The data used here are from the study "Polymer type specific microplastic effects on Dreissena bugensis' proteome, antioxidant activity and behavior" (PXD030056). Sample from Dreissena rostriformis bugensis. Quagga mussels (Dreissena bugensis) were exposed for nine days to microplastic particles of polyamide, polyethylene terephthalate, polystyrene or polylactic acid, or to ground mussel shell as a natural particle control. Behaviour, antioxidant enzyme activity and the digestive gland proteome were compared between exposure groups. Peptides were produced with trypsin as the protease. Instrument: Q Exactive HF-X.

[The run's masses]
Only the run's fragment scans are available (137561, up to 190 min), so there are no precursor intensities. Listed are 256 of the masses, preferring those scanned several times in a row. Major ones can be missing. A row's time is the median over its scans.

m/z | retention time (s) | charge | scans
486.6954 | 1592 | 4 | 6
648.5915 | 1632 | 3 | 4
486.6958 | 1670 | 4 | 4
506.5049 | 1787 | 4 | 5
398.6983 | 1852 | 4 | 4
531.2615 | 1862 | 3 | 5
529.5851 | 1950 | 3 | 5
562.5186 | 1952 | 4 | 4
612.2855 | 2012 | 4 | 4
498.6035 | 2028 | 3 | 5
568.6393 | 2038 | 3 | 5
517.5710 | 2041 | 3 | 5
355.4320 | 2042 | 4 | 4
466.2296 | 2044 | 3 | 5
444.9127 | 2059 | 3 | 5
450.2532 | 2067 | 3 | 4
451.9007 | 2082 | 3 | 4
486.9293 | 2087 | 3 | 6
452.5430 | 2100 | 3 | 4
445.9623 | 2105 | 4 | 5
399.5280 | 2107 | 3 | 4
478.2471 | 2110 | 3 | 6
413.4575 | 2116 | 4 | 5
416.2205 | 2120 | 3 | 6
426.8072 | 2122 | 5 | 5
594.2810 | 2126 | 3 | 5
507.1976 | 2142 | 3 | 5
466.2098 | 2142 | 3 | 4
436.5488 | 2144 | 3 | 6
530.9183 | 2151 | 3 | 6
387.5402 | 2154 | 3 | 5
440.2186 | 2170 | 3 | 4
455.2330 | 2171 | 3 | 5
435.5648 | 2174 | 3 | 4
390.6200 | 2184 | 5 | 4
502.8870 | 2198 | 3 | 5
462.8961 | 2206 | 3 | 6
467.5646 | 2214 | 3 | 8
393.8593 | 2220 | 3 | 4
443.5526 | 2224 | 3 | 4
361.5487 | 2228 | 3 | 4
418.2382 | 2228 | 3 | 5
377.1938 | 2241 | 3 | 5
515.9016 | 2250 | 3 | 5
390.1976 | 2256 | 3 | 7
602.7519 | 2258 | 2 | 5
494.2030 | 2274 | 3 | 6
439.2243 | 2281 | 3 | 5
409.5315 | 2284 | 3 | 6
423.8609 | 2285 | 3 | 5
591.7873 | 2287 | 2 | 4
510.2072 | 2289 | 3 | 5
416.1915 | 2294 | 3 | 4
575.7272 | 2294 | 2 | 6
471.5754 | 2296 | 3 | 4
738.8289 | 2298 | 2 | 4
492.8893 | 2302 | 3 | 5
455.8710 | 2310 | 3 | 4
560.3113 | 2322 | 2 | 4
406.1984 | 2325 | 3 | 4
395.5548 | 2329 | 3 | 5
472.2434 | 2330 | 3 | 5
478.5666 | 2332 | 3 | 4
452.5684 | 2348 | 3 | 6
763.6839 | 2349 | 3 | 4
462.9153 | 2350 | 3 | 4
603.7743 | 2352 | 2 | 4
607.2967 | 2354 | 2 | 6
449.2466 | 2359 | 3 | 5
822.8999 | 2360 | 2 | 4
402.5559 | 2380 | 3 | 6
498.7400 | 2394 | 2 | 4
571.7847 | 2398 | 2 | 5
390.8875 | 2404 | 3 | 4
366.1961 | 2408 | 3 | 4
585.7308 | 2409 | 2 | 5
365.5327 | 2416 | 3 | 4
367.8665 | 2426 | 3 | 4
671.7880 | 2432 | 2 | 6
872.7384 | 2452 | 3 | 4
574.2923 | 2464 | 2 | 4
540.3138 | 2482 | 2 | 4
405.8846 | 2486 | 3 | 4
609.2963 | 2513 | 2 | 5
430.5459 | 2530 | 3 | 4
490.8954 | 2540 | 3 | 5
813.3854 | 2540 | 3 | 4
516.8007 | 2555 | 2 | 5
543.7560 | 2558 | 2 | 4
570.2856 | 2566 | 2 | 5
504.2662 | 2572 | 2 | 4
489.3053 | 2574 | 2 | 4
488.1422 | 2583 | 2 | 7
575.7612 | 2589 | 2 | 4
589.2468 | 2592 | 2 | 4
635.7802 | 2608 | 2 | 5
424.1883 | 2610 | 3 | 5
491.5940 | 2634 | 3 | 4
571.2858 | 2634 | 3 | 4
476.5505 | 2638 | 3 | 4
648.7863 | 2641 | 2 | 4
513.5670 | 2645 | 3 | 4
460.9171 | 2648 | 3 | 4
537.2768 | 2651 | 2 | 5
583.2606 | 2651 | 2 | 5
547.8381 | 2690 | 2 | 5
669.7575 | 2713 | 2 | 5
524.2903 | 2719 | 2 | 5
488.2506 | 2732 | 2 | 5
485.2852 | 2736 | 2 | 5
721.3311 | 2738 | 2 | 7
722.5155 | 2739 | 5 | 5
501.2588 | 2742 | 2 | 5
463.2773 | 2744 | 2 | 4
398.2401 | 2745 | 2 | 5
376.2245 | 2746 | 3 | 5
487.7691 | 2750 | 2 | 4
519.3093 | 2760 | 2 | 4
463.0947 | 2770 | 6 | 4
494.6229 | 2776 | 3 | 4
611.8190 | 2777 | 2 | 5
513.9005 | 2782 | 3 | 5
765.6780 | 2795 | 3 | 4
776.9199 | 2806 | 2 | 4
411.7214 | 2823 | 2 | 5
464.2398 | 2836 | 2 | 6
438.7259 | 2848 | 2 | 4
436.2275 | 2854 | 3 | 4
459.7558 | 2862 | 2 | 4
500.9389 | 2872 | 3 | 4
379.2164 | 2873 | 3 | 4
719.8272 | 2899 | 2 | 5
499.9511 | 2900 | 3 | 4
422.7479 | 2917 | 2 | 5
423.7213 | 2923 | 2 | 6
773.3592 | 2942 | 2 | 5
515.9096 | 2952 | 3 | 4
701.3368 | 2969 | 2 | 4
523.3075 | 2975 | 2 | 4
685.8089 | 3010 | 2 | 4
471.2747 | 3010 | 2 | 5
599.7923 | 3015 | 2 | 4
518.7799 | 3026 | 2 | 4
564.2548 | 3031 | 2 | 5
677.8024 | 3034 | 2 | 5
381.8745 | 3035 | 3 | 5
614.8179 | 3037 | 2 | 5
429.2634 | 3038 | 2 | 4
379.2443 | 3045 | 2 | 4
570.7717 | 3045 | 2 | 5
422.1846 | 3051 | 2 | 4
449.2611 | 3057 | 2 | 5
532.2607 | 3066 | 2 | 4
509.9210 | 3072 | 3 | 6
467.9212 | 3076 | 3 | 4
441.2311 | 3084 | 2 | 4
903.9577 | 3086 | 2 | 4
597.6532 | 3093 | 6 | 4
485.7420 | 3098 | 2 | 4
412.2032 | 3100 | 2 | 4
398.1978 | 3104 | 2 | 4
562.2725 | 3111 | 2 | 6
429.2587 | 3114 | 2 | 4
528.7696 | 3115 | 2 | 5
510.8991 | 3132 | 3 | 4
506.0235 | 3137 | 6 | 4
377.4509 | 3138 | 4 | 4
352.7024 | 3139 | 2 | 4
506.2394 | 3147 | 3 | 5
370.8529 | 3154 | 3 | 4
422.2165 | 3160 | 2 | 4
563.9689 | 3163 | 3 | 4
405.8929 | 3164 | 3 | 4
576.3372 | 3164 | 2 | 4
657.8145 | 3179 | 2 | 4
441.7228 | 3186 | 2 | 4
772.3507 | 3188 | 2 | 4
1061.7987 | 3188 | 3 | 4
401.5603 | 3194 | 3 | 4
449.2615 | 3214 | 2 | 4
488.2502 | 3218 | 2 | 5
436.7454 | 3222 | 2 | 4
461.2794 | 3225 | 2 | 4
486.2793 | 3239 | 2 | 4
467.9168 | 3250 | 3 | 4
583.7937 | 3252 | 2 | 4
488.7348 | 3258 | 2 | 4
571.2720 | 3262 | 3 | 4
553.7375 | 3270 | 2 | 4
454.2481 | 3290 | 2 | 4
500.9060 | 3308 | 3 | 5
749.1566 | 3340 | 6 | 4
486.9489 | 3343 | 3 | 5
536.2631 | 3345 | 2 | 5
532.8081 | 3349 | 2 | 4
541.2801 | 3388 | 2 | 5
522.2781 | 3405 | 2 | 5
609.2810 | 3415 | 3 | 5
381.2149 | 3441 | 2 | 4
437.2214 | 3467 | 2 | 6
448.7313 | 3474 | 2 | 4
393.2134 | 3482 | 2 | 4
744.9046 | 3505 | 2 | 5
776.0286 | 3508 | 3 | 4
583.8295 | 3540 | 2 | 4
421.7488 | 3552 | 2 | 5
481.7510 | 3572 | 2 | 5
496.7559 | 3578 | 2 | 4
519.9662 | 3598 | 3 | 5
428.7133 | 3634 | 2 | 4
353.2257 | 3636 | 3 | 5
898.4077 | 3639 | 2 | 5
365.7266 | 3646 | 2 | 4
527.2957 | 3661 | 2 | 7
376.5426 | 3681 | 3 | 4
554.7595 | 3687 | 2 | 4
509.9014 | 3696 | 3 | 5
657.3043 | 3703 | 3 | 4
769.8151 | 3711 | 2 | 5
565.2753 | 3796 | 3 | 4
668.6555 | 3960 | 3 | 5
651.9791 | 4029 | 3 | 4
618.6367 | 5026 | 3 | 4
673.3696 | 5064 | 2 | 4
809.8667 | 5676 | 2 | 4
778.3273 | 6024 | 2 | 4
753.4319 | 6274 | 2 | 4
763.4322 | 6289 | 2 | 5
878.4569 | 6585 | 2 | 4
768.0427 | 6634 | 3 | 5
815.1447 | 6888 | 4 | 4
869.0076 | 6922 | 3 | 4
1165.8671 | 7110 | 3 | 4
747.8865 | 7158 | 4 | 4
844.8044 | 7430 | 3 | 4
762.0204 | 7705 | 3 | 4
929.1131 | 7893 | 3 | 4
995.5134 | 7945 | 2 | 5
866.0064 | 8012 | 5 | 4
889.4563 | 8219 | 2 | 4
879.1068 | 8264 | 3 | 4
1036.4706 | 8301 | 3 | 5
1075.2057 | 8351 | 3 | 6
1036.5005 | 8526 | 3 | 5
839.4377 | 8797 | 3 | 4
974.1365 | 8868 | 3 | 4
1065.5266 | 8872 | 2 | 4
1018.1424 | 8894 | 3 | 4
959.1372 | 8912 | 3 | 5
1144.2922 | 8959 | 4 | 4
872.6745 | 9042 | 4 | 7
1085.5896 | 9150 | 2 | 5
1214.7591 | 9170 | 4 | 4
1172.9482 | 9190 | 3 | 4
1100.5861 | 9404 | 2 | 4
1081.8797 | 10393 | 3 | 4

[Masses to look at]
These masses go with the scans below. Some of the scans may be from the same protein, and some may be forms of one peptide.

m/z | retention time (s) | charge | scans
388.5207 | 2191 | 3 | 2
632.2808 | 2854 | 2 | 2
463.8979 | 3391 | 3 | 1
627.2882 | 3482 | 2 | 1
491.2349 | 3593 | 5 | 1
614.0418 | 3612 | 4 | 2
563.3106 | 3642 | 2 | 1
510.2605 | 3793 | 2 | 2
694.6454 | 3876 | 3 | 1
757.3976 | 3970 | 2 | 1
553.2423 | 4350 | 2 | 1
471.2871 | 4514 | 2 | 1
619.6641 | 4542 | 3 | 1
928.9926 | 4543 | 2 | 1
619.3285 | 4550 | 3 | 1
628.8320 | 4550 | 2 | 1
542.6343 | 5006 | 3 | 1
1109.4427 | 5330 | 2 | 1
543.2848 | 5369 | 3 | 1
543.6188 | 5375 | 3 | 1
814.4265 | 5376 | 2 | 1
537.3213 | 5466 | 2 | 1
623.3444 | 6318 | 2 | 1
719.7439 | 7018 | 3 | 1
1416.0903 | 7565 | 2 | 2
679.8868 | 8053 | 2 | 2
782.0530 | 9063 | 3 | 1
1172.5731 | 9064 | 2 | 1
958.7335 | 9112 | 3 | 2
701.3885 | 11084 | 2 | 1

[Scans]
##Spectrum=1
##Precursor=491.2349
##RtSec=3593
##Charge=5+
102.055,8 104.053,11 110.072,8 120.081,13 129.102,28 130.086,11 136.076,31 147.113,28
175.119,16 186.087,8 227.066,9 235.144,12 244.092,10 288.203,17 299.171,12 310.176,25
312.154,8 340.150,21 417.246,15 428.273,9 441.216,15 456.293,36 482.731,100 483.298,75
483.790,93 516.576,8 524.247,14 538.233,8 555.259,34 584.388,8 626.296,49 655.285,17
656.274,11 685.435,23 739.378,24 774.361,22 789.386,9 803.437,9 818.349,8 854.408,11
Ion assignments: b14++ (774.361) | y2 (288.203) | y1 (175.119) | y3 (417.246) | immonium M (104.053) | b14+++ (516.576) | immonium E (102.055) | immonium H (110.072)
Possible identities: {"LTREESDHVHTNAGMEDLELR": "60%", "anything else": "40%"}
Source protein: Uncharacterized protein (DPMN_058190, A0A9D4C1J6, Dreissena polymorpha), if the peptide is right

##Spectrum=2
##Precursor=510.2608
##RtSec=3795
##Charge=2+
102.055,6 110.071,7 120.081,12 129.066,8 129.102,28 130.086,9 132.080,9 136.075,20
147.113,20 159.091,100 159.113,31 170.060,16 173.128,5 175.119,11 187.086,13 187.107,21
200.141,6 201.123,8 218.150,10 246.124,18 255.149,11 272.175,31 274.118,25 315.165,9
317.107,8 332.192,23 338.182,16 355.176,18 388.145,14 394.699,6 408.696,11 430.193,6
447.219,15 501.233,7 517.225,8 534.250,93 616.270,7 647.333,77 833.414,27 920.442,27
Ion assignments: immonium W (159.091) | y5 (534.250) | y6 (647.333) | a2 (159.113) | y1-H2O (129.102) | y7 (833.414) | y8 (920.442) | int. SW (274.118) | y3 (332.192) | b2 (187.107) | y1 (147.113) | int. SW-CO (246.124) | b3-H2O (355.176) | y4 (447.219) | int. SDNA (388.145) | y7-NH3++ (408.696) | y2 (218.150) | y3-NH3 (315.165) | y1-NH3 (130.086) | y5-NH3 (517.225) | y2-NH3 (201.123) | int. SDN (317.107) | y2-H2O (200.141) | y4-NH3 (430.193)
Possible identities: {"VSWISDNAK": "99%"}
Source protein: ADF-H domain-containing protein (DPMN_093834, A0A9D4R1D6, Dreissena polymorpha)

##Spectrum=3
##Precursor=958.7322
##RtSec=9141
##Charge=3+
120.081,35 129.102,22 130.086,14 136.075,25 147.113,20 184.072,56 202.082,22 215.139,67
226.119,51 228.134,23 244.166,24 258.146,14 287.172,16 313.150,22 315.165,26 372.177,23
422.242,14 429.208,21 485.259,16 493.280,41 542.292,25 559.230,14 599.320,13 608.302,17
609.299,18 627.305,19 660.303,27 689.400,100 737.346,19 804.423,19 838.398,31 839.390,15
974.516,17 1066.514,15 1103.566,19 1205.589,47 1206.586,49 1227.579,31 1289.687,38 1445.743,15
Ion assignments: b2-H2O (184.072) | y4 (493.280) | immonium F (120.081) | y7 (838.398) | b3 (315.165) | b5 (542.292) | y1-H2O (129.102) | b2 (202.082) | b4 (429.208) | y1 (147.113) | y6 (737.346) | y5 (608.302) | a3 (287.172) | y9 (1066.514) | y1-NH3 (130.086) | y2-NH3 (258.146) | y3 (422.242)
Possible identities: {"(+43.01)-SALNIDC(+57.02)VMQC(+57.02)NDEDDLTEDAFQK": "40%", "anything else": "60%"}
Source protein: ADF-H domain-containing protein (DPMN_093834, A0A9D4R1D6, Dreissena polymorpha), if the peptide is right

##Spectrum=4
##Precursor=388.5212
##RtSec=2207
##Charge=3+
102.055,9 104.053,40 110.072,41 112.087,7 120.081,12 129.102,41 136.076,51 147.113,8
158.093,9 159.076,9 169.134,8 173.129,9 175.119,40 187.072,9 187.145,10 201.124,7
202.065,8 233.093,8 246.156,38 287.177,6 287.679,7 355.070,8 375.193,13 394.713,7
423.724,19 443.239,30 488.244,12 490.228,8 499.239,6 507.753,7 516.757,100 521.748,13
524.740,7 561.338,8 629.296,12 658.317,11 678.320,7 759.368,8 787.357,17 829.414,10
Ion assignments: y9++ (516.757) | y1 (175.119) | immonium M (104.053) | y2 (246.156) | y7++ (423.724) | y3 (375.193) | y5-NH3 (629.296) | y8++ (488.244) | y7-NH3 (829.414) | int. SL-CO (173.129) | int. GE (187.072) | int. GE-CO (159.076) | immonium E (102.055) | y1-NH3 (158.093) | y4 (490.228) | immonium R-NH3 (112.087) | int. SL (201.124) | y9-H2O++ (507.753)
Possible identities: {"MGESLRDEAR": "99%"}
Source protein: SHSP domain-containing protein (DPMN_001576, A0A9D4MI12, Dreissena polymorpha)

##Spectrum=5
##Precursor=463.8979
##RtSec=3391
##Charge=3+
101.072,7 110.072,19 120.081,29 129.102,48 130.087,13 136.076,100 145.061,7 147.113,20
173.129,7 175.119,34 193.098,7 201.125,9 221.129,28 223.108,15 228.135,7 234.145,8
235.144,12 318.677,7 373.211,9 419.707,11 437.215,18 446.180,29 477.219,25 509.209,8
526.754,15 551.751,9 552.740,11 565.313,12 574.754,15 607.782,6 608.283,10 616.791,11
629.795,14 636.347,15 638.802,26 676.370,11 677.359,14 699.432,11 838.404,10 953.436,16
Ion assignments: none made
Possible identities: no peptide assigned

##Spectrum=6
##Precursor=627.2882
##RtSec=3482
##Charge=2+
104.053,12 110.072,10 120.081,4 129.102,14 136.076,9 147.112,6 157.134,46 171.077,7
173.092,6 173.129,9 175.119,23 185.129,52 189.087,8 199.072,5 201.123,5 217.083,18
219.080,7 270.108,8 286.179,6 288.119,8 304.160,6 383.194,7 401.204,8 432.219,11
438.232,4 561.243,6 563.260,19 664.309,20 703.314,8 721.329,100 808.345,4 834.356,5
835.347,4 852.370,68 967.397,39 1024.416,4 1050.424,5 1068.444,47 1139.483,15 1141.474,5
Ion assignments: none made
Possible identities: no peptide assigned

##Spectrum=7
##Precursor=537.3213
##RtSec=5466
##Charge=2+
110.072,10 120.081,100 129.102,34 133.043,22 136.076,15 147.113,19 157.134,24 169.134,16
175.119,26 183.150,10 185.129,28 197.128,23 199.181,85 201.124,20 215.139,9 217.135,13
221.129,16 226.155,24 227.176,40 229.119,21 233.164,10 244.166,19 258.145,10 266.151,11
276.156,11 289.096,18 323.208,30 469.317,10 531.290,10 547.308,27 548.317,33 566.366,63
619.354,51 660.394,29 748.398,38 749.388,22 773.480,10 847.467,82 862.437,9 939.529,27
Ion assignments: a2 (199.181) | y7 (847.467) | y5 (619.354) | b2 (227.176) | y6 (748.398) | y4 (548.317) | y1 (175.119) | immonium Y (136.076) | y4-NH3++ (266.151) | y4-NH3 (531.290)
Possible identities: {"LIVEAPYIR": "95%"}
Source protein: SHSP domain-containing protein (DPMN_001576, A0A9D4MI12, Dreissena polymorpha)

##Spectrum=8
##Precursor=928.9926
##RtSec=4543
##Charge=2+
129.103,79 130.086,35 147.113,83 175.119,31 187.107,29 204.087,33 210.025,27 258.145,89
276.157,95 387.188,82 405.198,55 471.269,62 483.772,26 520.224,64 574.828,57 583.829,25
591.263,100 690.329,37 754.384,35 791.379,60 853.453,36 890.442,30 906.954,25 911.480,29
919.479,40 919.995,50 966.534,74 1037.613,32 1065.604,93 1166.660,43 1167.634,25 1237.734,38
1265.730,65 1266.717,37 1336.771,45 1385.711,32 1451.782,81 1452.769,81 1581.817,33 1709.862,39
Ion assignments: y5 (591.263) | y2 (276.157) | b11 (1065.604) | b3 (258.145) | y1 (147.113) | y3-H2O (387.188) | b15 (1451.782) | y1-H2O (129.103) | b10 (966.534) | b13 (1265.730) | y4 (520.224) | b5 (471.269) | y7 (791.379) | b12-H2O++ (574.828) | y3 (405.198) | b14 (1336.771) | b12 (1166.660) | precursor-H2O++ (919.479) | b17 (1709.862) | a13 (1237.734) | y6 (690.329) | b9 (853.453) | b8 (754.384) | y1-NH3 (130.086) | y15-NH3 (1581.817) | y13 (1385.711) | a11 (1037.613) | y8 (890.442) | b2 (187.107) | b10++ (483.772) | b12++ (583.829)
Possible identities: {"SVAGRPGEVIVTVADEEK isolated at M+1": "99%"}
Source protein: UspA domain-containing protein (DPMN_004533, A0A9D4MRR3, Dreissena polymorpha)

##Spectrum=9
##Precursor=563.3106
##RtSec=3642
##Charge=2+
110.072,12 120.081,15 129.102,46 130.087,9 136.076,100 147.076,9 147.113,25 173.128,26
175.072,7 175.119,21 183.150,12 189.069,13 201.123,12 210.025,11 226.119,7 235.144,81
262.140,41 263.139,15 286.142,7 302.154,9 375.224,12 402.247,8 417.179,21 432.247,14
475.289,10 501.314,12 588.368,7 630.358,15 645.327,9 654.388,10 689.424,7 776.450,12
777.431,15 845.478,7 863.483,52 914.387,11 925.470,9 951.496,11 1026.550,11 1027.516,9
Ion assignments: immonium Y (136.076) | a2 (235.144) | y8 (863.483) | y1-H2O (129.102) | y1 (147.113) | b2 (263.139) | y8++ (432.247) | y7 (776.450) | y9 (1026.550) | y4 (475.289) | int. SS-CO (147.076) | y1-NH3 (130.087) | y5 (588.368) | int. SS (175.072) | y8-H2O (845.478) | y6 (689.424)
Possible identities: {"VYSSTLNTLK": "99%"}
Source protein: ADF-H domain-containing protein (DPMN_093834, A0A9D4R1D6, Dreissena polymorpha)

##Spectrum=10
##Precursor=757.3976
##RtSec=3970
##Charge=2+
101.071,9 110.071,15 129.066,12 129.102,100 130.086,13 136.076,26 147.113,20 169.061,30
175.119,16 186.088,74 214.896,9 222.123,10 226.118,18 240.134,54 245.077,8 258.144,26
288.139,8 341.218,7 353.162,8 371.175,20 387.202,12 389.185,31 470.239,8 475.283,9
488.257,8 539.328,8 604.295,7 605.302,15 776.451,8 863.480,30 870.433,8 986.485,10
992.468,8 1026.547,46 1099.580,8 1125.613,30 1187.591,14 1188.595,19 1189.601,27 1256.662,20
Relative to scan 9, this peptide measures about 388.17 Da heavier. The peaks in common include scan 9's y1, y4, y7, y8 and y9.
Ion assignments: y1-H2O (129.102) | b2-H2O (240.134) | y9 (1026.547) | b3 (389.185) | y8 (863.480) | y10 (1125.613) | b2 (258.144) | immonium Y (136.076) | y1 (147.113) | y11 (1256.662) | b3-H2O (371.175) | y1-NH3 (130.086) | y4 (475.283) | b4 (488.257) | y7 (776.451) | b4-H2O (470.239)
Possible identities: {"EKMVYSSTLNTLK": "99%"}
Source protein: ADF-H domain-containing protein (DPMN_093834, A0A9D4R1D6, Dreissena polymorpha)

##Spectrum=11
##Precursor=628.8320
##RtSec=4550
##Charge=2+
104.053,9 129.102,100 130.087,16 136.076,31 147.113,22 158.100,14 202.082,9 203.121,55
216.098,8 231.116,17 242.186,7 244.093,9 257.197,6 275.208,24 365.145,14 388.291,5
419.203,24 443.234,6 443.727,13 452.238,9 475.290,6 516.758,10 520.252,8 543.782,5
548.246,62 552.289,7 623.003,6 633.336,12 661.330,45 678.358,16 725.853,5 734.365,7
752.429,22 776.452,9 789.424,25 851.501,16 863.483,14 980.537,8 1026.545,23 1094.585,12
Against scan 9, the neutral mass is about 131.04 Da heavier. Recurring here: scan 9's y1, y4, y7, y8 and y9.
Ion assignments: y1-H2O (129.102) | a2 (203.121) | immonium Y (136.076) | y9 (1026.545) | y1 (147.113) | b2 (231.116) | y1-NH3 (130.087) | y8 (863.483) | y7 (776.452) | immonium M (104.053) | y2-H2O (242.186) | y4 (475.290)
Possible identities: {"MVYSSTLNTLK": "99%"}
Source protein: ADF-H domain-containing protein (DPMN_093834, A0A9D4R1D6, Dreissena polymorpha)

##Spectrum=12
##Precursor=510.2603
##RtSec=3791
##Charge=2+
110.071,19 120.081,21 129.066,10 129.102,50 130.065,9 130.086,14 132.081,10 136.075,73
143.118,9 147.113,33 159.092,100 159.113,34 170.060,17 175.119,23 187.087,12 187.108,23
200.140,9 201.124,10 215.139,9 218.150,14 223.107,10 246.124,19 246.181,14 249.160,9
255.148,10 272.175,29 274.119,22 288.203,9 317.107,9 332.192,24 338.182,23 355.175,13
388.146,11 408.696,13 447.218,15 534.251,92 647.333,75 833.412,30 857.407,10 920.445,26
Same precursor as scan 2 and at about the same time. The peaks in common include scan 2's y1, y2, y3, y4, y5, y6, y7 and y8.
Ion assignments: immonium W (159.092) | y5 (534.251) | y6 (647.333) | y1-H2O (129.102) | a2 (159.113) | y1 (147.113) | y7 (833.412) | y8 (920.445) | y3 (332.192) | b2 (187.108) | int. SW (274.119) | int. SW-CO (246.124) | y4 (447.218) | y1-NH3 (130.086) | y2 (218.150) | b3-H2O (355.175) | y7-NH3++ (408.696) | int. SDNA (388.146) | y2-NH3 (201.124) | y2-H2O (200.140) | int. SDN (317.107)
Possible identities: {"VSWISDNAK": "99%"}
Source protein: ADF-H domain-containing protein (DPMN_093834, A0A9D4R1D6, Dreissena polymorpha)

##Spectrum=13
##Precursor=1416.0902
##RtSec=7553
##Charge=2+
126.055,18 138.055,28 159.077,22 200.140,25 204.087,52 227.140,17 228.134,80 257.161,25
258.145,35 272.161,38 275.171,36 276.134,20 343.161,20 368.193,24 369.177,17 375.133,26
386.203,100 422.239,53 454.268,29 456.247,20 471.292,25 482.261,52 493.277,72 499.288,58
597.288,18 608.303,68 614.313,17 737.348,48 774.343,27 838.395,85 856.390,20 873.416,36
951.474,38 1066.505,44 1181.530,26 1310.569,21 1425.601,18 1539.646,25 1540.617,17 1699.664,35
Ion assignments: b4 (386.203) | y7 (838.395) | int. LN (228.134) | y4 (493.277) | y5 (608.303) | b5 (499.288) | y3 (422.239) | b5-NH3 (482.261) | y6 (737.348) | y9 (1066.505) | b3 (272.161) | y8 (951.474) | b8 (873.416) | y2 (275.171) | y14 (1699.664) | y2-NH3 (258.145) | b7 (774.343) | y10 (1181.530) | int. DC(+57.02)V (375.133) | y13 (1539.646) | y2-H2O (257.161) | int. LN-CO (200.140) | a5 (471.292) | b4-H2O (368.193) | b2 (159.077) | y11 (1310.569) | b8-NH3 (856.390) | int. LNID (456.247) | int. NID (343.161) | int. FQ (276.134) | b6-NH3 (597.288) | y12 (1425.601) | b4-NH3 (369.177) | b6 (614.313)
Possible identities: {"SALNIDC(+57.02)VMQC(+57.02)NDEDDLTEDAFQK": "99%"}
Source protein: ADF-H domain-containing protein (DPMN_093834, A0A9D4R1D6, Dreissena polymorpha)

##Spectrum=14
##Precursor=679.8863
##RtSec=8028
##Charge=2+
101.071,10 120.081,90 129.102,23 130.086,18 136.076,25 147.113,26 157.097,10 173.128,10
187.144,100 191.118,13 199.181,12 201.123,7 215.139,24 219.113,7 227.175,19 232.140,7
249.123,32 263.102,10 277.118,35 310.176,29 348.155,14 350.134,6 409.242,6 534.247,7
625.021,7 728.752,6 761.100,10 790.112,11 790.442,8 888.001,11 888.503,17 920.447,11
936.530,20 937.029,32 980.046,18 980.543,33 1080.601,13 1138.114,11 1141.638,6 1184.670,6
Relative to scan 2, the neutral mass is about 339.25 Da heavier. Recurring here: that scan's y1, y5 and y8.
Ion assignments: y1 (147.113) | y1-H2O (129.102) | b2 (227.175) | y1-NH3 (130.086) | a2 (199.181) | y8 (920.447) | y5 (534.247) | y2-NH3 (201.123)
Possible identities: {"LLLVSWISDNAK": "90%"}
Source protein: ADF-H domain-containing protein (DPMN_093834, A0A9D4R1D6, Dreissena polymorpha)

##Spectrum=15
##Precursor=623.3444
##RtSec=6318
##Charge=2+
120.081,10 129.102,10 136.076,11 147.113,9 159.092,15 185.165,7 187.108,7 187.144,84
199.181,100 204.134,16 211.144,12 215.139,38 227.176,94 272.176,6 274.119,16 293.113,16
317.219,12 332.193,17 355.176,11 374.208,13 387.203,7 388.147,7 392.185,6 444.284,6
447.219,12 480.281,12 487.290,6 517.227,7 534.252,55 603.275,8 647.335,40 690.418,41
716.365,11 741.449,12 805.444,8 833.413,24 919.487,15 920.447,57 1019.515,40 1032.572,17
Compared with scan 14, this peptide measures about 113.08 Da lighter. The peaks in common include scan 14's b2, y1, y5 and y8.
Ion assignments: a2 (199.181) | b2 (227.176) | y8 (920.447) | y5 (534.252) | y6 (647.335) | y9 (1019.515) | y7 (833.413) | y3 (332.193) | int. SW (274.119) | immonium W (159.092) | y4 (447.219) | y1-H2O (129.102) | y1 (147.113) | int. SWI (387.203) | int. VS (187.108) | int. SDNA (388.147) | y5-NH3 (517.227)
Possible identities: {"LLVSWISDNAK": "99%"}
Source protein: ADF-H domain-containing protein (DPMN_093834, A0A9D4R1D6, Dreissena polymorpha)

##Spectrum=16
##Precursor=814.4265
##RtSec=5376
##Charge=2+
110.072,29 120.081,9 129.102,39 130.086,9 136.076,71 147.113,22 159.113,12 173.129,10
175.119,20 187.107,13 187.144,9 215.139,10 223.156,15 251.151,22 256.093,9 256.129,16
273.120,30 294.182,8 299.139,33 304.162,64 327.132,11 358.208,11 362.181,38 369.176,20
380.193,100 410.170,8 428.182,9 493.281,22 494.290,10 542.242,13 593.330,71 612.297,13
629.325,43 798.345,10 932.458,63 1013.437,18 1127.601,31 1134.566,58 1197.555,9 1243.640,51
Ion assignments: b3 (380.193) | immonium Y (136.076) | y5 (593.330) | y10 (1134.566) | y1-H2O (129.102) | b3-H2O (362.181) | immonium H (110.072) | int. IH (251.151) | y1 (147.113) | b4 (493.281) | int. IH-CO (223.156) | int. SV (187.107) | int. PETVD (542.242) | int. SV-CO (159.113) | a2 (215.139) | y1-NH3 (130.086)
Possible identities: {"EIHLPETVDPYSVK isolated at M+1": "80%", "anything else": "20%"}
Source protein: SHSP domain-containing protein (DPMN_001576, A0A9D4MI12, Dreissena polymorpha), if the peptide is right

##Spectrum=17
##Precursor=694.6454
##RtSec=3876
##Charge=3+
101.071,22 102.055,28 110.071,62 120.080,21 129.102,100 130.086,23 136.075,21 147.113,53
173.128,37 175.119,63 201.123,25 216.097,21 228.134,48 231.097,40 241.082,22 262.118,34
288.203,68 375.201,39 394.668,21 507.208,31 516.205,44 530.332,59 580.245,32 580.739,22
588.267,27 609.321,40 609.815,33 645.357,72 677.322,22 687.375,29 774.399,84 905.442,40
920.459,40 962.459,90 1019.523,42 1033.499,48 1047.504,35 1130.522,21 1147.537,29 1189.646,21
Ion assignments: y8 (962.459) | y6 (774.399) | y5 (645.357) | y2 (288.203) | y1 (175.119) | immonium H (110.071) | y4 (530.332) | y9 (1033.499) | a2 (231.097) | y7 (905.442) | b11-H2O++ (580.245) | y10 (1147.537) | a1 (102.055) | b11-NH3++ (580.739) | b2-H2O (241.082) | y10-NH3 (1130.522) | int. TN (216.097)
Possible identities: {"EESDHVHTNAGMEDLELR": "99%"}
Source protein: Uncharacterized protein (DPMN_058190, A0A9D4C1J6, Dreissena polymorpha)

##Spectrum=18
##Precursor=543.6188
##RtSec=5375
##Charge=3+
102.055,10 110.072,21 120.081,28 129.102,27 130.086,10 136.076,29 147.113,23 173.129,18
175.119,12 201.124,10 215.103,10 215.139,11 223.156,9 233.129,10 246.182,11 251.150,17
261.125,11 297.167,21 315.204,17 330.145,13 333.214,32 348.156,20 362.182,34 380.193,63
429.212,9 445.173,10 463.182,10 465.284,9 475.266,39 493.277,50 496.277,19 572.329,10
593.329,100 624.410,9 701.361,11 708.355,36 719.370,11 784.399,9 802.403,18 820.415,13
Ion assignments: y5 (593.329) | b3 (380.193) | b4 (493.277) | b4-H2O (475.266) | y6 (708.355) | b3-H2O (362.182) | y3 (333.214) | immonium Y (136.076) | y1-H2O (129.102) | y1 (147.113) | y5++ (297.167) | immonium H (110.072) | int. PYS (348.156) | y4 (496.277) | int. TV-CO (173.129) | b7-H2O (802.403) | y3-H2O (315.204) | int. IH (251.150) | b7 (820.415) | int. PYS-H2O (330.145) | int. PY (261.125) | b6-H2O (701.361) | y2 (246.182) | b6 (719.370) | a2 (215.139) | y1-NH3 (130.086) | a1 (102.055) | int. VD (215.103) | int. TV (201.124) | int. PY-CO (233.129) | int. DPYS (463.182) | a4 (465.284) | int. IH-CO (223.156)
Possible identities: {"EIHLPETVDPYSVK isolated at M+2": "99%"}
Source protein: SHSP domain-containing protein (DPMN_001576, A0A9D4MI12, Dreissena polymorpha)

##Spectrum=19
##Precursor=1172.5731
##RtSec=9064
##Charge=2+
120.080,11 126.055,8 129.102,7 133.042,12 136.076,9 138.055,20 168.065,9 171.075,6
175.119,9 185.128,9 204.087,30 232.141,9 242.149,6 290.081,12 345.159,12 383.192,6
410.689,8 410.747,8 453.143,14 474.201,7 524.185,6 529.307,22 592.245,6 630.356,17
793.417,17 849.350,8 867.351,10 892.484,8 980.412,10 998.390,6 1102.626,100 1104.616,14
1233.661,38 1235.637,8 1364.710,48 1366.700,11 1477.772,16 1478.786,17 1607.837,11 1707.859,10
Ion assignments: y10 (1102.626) | y12 (1364.710) | y11 (1233.661) | y5 (529.307) | y7 (793.417) | y13 M+1 (1478.786) | y6 (630.356) | y13 (1477.772) | int. C(+57.02)EY (453.143) | b3 (345.159) | immonium C(cam) (133.042) | int. C(+57.02)E (290.081) | b7 (867.351) | y15 (1707.859) | immonium Y (136.076) | b2 (185.128) | y8 (892.484) | b7-H2O (849.350) | b4 (474.201) | y1-H2O (129.102) | int. PT(+27.99)VG (383.192)
Possible identities: {"ALC(+57.02)EYTELMMPIVYTPT(+27.99)VGK": "85%", "anything else": "15%"}
Source protein: Malic enzyme N-terminal domain-containing protein (DPMN_050876, A0A9D4CID9, Dreissena polymorpha)

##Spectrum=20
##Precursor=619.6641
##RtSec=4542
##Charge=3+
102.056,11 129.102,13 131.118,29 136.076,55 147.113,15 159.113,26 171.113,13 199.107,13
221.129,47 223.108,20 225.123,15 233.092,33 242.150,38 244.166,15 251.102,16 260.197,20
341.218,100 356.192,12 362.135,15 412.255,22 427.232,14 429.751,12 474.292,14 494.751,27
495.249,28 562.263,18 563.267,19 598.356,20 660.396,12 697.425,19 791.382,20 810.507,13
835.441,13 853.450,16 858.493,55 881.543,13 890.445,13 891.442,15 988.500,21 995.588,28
Ion assignments: a2 (159.113) | y7 (791.382) | b9 (853.450) | y8 M+1 (891.442) | y1 (147.113) | b9++ (427.232) | y16++ (835.441) | y8 (890.445) | y1-H2O (129.102) | immonium E (102.056)
Possible identities: {"SVAGRPGEVIVTVADEEK isolated at M+1": "85%", "anything else": "15%"}
Source protein: UspA domain-containing protein (DPMN_004533, A0A9D4MRR3, Dreissena polymorpha)

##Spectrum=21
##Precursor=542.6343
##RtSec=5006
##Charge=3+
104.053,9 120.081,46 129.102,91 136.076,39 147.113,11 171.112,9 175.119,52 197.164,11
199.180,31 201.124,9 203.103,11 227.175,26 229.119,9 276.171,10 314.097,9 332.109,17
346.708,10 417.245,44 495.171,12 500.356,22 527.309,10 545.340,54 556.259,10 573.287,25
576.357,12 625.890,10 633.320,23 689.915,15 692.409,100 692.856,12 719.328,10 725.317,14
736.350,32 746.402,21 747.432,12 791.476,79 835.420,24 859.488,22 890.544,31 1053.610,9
Ion assignments: none made
Possible identities: no confident match

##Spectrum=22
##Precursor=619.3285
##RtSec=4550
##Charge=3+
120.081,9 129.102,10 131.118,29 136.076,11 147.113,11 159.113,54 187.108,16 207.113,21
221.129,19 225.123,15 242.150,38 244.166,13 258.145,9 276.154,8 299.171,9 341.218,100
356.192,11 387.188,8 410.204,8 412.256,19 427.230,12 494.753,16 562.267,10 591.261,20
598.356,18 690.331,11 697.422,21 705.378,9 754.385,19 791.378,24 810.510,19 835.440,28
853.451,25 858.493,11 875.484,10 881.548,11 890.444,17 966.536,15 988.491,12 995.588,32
Ion assignments: a2 (159.113) | y16++ (835.440) | b9 (853.451) | y7 (791.378) | y5 (591.261) | b8 (754.385) | y8 (890.444) | b2 (187.108) | b10 (966.536) | b9++ (427.230) | y1 (147.113) | y6 (690.331) | y1-H2O (129.102) | b3 (258.145) | y2 (276.154) | y3-H2O (387.188)
Possible identities: {"SVAGRPGEVIVTVADEEK": "99%"}
Source protein: UspA domain-containing protein (DPMN_004533, A0A9D4MRR3, Dreissena polymorpha)

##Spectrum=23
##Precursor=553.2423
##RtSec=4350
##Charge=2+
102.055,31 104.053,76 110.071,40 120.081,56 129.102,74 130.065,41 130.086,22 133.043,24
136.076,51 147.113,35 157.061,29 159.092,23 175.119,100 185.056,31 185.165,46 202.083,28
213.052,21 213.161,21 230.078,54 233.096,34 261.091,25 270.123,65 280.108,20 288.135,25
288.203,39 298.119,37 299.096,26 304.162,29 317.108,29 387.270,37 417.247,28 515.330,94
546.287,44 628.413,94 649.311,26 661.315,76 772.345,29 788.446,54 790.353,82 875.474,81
Ion assignments: y1 (175.119) | y6 (790.353) | y5 (661.315) | y4 (546.287) | b2-H2O (298.119) | a1 (102.055) | y6-H2O (772.345) | y2 (304.162) | y3 (417.247) | a2 (288.135) | immonium W (159.092)
Possible identities: {"EWEDEIER": "99%"}
Source protein: SHSP domain-containing protein (DPMN_001576, A0A9D4MI12, Dreissena polymorpha)

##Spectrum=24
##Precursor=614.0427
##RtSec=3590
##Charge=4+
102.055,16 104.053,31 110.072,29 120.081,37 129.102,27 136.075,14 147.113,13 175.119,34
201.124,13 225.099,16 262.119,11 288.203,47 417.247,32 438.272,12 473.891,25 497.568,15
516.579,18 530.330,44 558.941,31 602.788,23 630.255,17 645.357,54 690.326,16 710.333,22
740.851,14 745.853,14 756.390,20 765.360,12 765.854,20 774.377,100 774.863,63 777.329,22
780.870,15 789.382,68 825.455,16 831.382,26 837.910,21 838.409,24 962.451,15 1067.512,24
Ion assignments: y5 (645.357) | y2 (288.203) | y4 (530.330) | y1 (175.119) | y3 (417.247) | immonium M (104.053) | immonium H (110.072) | b7 (831.382) | b12+++ (473.891) | b9 (1067.512) | b10++ (602.788) | b12++ (710.333) | y6-H2O (756.390) | b14-NH3++ (765.854) | b14+++ (516.579) | immonium E (102.055) | b13+++ (497.568) | b13++ (745.853) | b14-H2O++ (765.360)
Possible identities: {"LTREESDHVHTNAGMEDLELR isolated at M+1": "99%"}
Source protein: Uncharacterized protein (DPMN_058190, A0A9D4C1J6, Dreissena polymorpha)

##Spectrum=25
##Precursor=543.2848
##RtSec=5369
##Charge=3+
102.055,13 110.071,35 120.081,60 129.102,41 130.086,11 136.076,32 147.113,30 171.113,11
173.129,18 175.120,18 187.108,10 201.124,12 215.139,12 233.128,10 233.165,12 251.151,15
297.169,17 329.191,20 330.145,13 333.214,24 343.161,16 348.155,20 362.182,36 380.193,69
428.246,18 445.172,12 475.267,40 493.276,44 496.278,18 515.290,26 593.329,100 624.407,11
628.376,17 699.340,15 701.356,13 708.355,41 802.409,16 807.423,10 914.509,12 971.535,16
Ion assignments: y5 (593.329) | b3 (380.193) | b4 (493.276) | y1-H2O (129.102) | y6 (708.355) | b4-H2O (475.267) | b3-H2O (362.182) | immonium H (110.071) | immonium Y (136.076) | y1 (147.113) | y3 (333.214) | int. PYS (348.155) | int. TV-CO (173.129) | y4 (496.278) | y5++ (297.169) | b7-H2O (802.409) | int. IH (251.151) | a1 (102.055) | int. PYS-H2O (330.145) | b6-H2O (701.356) | a2 (215.139) | int. TV (201.124) | y1-NH3 (130.086) | int. SV (187.108) | y7 (807.423)
Possible identities: {"EIHLPETVDPYSVK isolated at M+1": "99%"}
Source protein: SHSP domain-containing protein (DPMN_001576, A0A9D4MI12, Dreissena polymorpha)

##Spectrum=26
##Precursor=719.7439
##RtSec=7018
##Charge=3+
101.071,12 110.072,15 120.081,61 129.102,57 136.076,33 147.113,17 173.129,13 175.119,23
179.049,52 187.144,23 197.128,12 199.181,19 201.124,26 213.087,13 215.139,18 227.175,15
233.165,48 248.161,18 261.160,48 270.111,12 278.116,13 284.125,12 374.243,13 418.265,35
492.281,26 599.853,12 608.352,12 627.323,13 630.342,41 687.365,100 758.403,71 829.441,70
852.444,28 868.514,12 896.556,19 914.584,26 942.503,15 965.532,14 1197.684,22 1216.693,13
Ion assignments: y7 (687.365) | y8 (758.403) | immonium F (120.081) | y1-H2O (129.102) | a2 (233.165) | b2 (261.160) | y6 (630.342) | y4 (418.265) | y4-NH3++ (201.124) | int. TL-CO (187.144) | b8-H2O (896.556) | y2 (248.161) | int. TL (215.139) | y1 (147.113) | b3 (374.243) | int. PD (213.087) | int. TL-H2O (197.128)
Possible identities: {"LFIKPTLTLDSLGAGPDGLTK": "90%"}
Source protein: Uncharacterized protein (DPMN_006628, A0A9D4MVT4, Dreissena polymorpha)

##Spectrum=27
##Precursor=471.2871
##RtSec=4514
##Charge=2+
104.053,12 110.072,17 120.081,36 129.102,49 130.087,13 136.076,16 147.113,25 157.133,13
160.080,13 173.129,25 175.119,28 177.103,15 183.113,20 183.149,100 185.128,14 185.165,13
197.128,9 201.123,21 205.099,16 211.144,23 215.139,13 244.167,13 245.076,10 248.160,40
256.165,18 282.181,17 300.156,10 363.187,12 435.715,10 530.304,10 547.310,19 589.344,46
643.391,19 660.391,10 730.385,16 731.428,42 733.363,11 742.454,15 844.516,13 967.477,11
Ion assignments: a2 (183.149) | y1-H2O (129.102) | y7 (731.428) | y1 (147.113) | b2 (211.144) | y5 (547.310) | int. ALA (256.165) | b3 (282.181) | y1-NH3 (130.087) | y6 (660.391) | int. LAD (300.156)
Possible identities: {"LPALADTLK": "80%", "anything else": "20%"}
Source protein: WD repeat-containing protein 49 (DPMN_006705, A0A9D4MV33, Dreissena polymorpha), if the peptide is right

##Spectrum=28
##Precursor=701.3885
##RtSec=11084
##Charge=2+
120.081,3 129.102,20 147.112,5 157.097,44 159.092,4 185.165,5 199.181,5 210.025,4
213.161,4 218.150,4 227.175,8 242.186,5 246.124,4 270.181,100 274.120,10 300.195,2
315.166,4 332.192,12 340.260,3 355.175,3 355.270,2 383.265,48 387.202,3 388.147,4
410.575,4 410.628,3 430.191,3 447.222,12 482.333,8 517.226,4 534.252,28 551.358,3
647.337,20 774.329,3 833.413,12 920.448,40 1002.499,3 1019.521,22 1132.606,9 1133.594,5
Relative to scan 14, the neutral mass is about 43.00 Da heavier. Shared peaks include scan 14's y1, y5 and y8. Shifted by that mass: that scan's b2 to 270.181.
Ion assignments: b2 (270.181) | b3 (383.265) | b1 (157.097) | y8 (920.448) | y5 (534.252) | y9 (1019.521) | a1 (129.102) | y6 (647.337) | y3 (332.192) | y7 (833.413) | y4 (447.222) | int. SW (274.120) | y10 (1132.606) | b4 (482.333) | int. LL (227.175) | a2 (242.186) | int. LL-CO (199.181) | y1 (147.112) | int. LV-CO (185.165) | int. SDNA (388.147) | y2 (218.150) | immonium W (159.092) | y5-NH3 (517.226) | int. LV (213.161) | int. SW-CO (246.124) | y3-NH3 (315.166) | b5-H2O (551.358) | int. SWI (387.202) | y4-NH3 (430.191) | y9-NH3 (1002.499) | a3 (355.270)
Possible identities: {"(+43.01)-LLLVSWISDNAK": "90%"}
Source protein: ADF-H domain-containing protein (DPMN_093834, A0A9D4R1D6, Dreissena polymorpha)

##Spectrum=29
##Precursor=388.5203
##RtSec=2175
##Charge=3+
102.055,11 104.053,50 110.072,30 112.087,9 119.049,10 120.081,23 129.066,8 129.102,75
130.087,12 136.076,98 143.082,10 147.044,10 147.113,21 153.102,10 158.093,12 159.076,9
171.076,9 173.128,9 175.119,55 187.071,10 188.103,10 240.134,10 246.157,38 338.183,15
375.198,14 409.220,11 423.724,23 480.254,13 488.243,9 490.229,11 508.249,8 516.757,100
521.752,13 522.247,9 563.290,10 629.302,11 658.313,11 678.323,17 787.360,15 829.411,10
The same precursor as scan 4. The peaks in common include scan 4's y1, y2, y3, y4, y7++, y8++ and y9++.
Ion assignments: y9++ (516.757) | y1 (175.119) | immonium M (104.053) | y2 (246.157) | y7++ (423.724) | y3 (375.198) | y1-NH3 (158.093) | y4 (490.229) | y5-NH3 (629.302) | immonium E (102.055) | y7-NH3 (829.411) | int. GE (187.071) | y3++ (188.103) | y8++ (488.243) | int. GE-CO (159.076) | immonium R-NH3 (112.087) | y9-NH3++ (508.249)
Possible identities: {"MGESLRDEAR": "99%"}
Source protein: SHSP domain-containing protein (DPMN_001576, A0A9D4MI12, Dreissena polymorpha)

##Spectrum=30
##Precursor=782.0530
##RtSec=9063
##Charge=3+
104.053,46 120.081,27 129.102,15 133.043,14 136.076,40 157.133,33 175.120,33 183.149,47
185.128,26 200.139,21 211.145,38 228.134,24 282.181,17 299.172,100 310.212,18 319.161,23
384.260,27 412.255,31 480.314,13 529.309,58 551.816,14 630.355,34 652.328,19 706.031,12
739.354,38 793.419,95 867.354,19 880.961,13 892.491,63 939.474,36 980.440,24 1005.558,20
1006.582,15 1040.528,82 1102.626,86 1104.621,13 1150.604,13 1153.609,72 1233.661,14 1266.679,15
Ion assignments: y7 (793.419) | y10 (1102.626) | y8 (892.491) | y5 (529.309) | immonium M (104.053) | immonium Y (136.076) | y6 (630.355) | a2 (157.133) | b2 (185.128) | b8 (980.440) | y9 (1005.558) | b7 (867.354) | int. PIV (310.212) | y1-H2O (129.102) | immonium C(cam) (133.043) | y11 (1233.661) | y10++ (551.816)
Possible identities: {"ALC(+57.02)EYTELMMPIVYTPT(+27.99)VGK": "35%", "anything else": "65%"}
Source protein: Malic enzyme N-terminal domain-containing protein (DPMN_050876, A0A9D4CID9, Dreissena polymorpha), if the peptide is right

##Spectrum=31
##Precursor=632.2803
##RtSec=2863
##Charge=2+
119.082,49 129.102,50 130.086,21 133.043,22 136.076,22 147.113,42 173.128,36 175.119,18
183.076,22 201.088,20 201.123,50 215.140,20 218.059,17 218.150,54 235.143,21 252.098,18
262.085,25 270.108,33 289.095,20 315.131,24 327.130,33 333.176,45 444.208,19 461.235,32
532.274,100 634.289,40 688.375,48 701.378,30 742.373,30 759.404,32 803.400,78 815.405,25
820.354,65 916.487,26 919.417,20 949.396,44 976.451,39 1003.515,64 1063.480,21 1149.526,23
Ion assignments: y5 (532.274) | y2 (218.150) | y2-NH3 (201.123) | y1-H2O (129.102) | y3 (333.176) | y1 (147.113) | y9 (976.451) | b4-H2O (327.130) | b3-H2O (270.108) | y7 (759.404) | y4 (461.235) | y7-NH3 (742.373) | int. AQD (315.131) | immonium C(cam) (133.043) | b2-H2O (183.076) | y10 (1063.480) | y1-NH3 (130.086) | int. C(+57.02)Q (289.095) | b2 (201.088) | y4-NH3 (444.208) | int. GC(+57.02) (218.059)
Possible identities: {"(+42.01)-ASSGC(+57.02)QVAQDAK": "90%"}
Source protein: ADF-H domain-containing protein (DPMN_093834, A0A9D4R1D6, Dreissena polymorpha)

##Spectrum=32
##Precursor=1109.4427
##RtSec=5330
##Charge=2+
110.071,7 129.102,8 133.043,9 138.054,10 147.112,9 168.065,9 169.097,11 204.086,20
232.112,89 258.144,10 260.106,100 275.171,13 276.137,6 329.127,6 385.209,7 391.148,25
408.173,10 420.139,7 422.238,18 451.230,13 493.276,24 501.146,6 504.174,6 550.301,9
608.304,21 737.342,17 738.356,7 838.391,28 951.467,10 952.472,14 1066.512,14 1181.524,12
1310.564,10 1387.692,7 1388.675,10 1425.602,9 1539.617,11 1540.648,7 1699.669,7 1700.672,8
Relative to scan 13, this peptide measures about 613.30 Da lighter. The peaks in common include that scan's y7, y8, y9, y10, y11, y12, y13 and y14.
Ion assignments: b2 (260.106) | a2 (232.112) | y7 (838.391) | b3 (391.148) | y4 (493.276) | y5 (608.304) | y3 (422.238) | y6 (737.342) | y9 (1066.512) | y2 (275.171) | y10 (1181.524) | y13 (1539.617) | y2-NH3 (258.144) | y8 (951.467) | y11 (1310.564) | a1 (133.043) | y12 (1425.602) | y1 (147.112) | y1-H2O (129.102) | y14 M+1 (1700.672) | y14 (1699.669)
Possible identities: {"C(+57.02)VMQC(+57.02)NDEDDLTEDAFQK": "99%"}
Source protein: ADF-H domain-containing protein (DPMN_093834, A0A9D4R1D6, Dreissena polymorpha)

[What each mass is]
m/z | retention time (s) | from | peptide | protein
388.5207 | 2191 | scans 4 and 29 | MGESLRDEAR | SHSP domain-containing protein (A0A9D4MI12)
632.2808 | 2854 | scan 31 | (+42.01)-ASSGC(+57.02)QVAQDAK | ADF-H domain-containing protein (A0A9D4R1D6)
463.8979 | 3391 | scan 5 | unknown | -
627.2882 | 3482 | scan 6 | unknown | -
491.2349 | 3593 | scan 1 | LTREESDHVHTNAGMEDLELR (uncertain) | Uncharacterized protein (A0A9D4C1J6), if the peptide is right
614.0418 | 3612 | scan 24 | LTREESDHVHTNAGMEDLELR isolated at M+1 | Uncharacterized protein (A0A9D4C1J6)
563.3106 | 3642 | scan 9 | VYSSTLNTLK | ADF-H domain-containing protein (A0A9D4R1D6)
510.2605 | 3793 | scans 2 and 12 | VSWISDNAK | ADF-H domain-containing protein (A0A9D4R1D6)
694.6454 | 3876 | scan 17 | EESDHVHTNAGMEDLELR | Uncharacterized protein (A0A9D4C1J6)
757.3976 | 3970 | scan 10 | EKMVYSSTLNTLK | ADF-H domain-containing protein (A0A9D4R1D6)
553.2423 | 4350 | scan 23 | EWEDEIER | SHSP domain-containing protein (A0A9D4MI12)
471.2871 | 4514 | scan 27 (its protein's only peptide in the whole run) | LPALADTLK (uncertain) | WD repeat-containing protein 49 (A0A9D4MV33), if the peptide is right (rests on one peptide)
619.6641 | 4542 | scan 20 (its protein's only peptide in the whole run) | SVAGRPGEVIVTVADEEK isolated at M+1 | UspA domain-containing protein (A0A9D4MRR3) (rests on one peptide)
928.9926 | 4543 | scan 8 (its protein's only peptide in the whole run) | SVAGRPGEVIVTVADEEK isolated at M+1 | UspA domain-containing protein (A0A9D4MRR3) (rests on one peptide)
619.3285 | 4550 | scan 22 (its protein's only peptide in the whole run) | SVAGRPGEVIVTVADEEK | UspA domain-containing protein (A0A9D4MRR3) (rests on one peptide)
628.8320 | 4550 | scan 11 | MVYSSTLNTLK | ADF-H domain-containing protein (A0A9D4R1D6)
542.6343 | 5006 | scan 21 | unknown | -
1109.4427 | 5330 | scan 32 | C(+57.02)VMQC(+57.02)NDEDDLTEDAFQK | ADF-H domain-containing protein (A0A9D4R1D6)
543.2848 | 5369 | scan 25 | EIHLPETVDPYSVK isolated at M+1 | SHSP domain-containing protein (A0A9D4MI12)
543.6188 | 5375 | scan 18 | EIHLPETVDPYSVK isolated at M+2 | SHSP domain-containing protein (A0A9D4MI12)
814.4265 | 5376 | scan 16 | EIHLPETVDPYSVK isolated at M+1 (uncertain) | SHSP domain-containing protein (A0A9D4MI12), if the peptide is right
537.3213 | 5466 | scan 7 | LIVEAPYIR | SHSP domain-containing protein (A0A9D4MI12)
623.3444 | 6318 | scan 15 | LLVSWISDNAK | ADF-H domain-containing protein (A0A9D4R1D6)
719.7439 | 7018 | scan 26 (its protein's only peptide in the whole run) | LFIKPTLTLDSLGAGPDGLTK | Uncharacterized protein (A0A9D4MVT4) (rests on one peptide)
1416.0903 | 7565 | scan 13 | SALNIDC(+57.02)VMQC(+57.02)NDEDDLTEDAFQK | ADF-H domain-containing protein (A0A9D4R1D6)
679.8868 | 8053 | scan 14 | LLLVSWISDNAK | ADF-H domain-containing protein (A0A9D4R1D6)
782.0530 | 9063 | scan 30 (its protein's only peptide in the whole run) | ALC(+57.02)EYTELMMPIVYTPT(+27.99)VGK (only a guess) | Malic enzyme N-terminal domain-containing protein (A0A9D4CID9), if the peptide is right (rests on one peptide)
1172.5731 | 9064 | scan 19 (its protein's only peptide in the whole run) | ALC(+57.02)EYTELMMPIVYTPT(+27.99)VGK | Malic enzyme N-terminal domain-containing protein (A0A9D4CID9) (rests on one peptide)
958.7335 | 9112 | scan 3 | (+43.01)-SALNIDC(+57.02)VMQC(+57.02)NDEDDLTEDAFQK (only a guess) | ADF-H domain-containing protein (A0A9D4R1D6), if the peptide is right
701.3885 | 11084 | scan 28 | (+43.01)-LLLVSWISDNAK | ADF-H domain-containing protein (A0A9D4R1D6)

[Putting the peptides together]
- Scans 2, 9, 10, 11, 12, 13, 14, 15, 28, 31 and 32: 9 peptides of ADF-H domain-containing protein (DPMN_093834, A0A9D4R1D6, Dreissena polymorpha). These scans cover residues 2-13, 78-89 and 92-128 of its 132 residues. Scan 3 may belong here too.
- Scans 4, 7, 18, 23, 25 and 29: 4 peptides of SHSP domain-containing protein (DPMN_001576, A0A9D4MI12, Dreissena polymorpha). These scans cover residues 35-42, 67-76, 344-357 and 366-374 of its 392 residues. Scan 16 may belong here too.
- Scans 17 and 24: 2 peptides of Uncharacterized protein (DPMN_058190, A0A9D4C1J6, Dreissena polymorpha). These scans cover residues 57-77 of its 131 residues. Scan 1 may belong here too.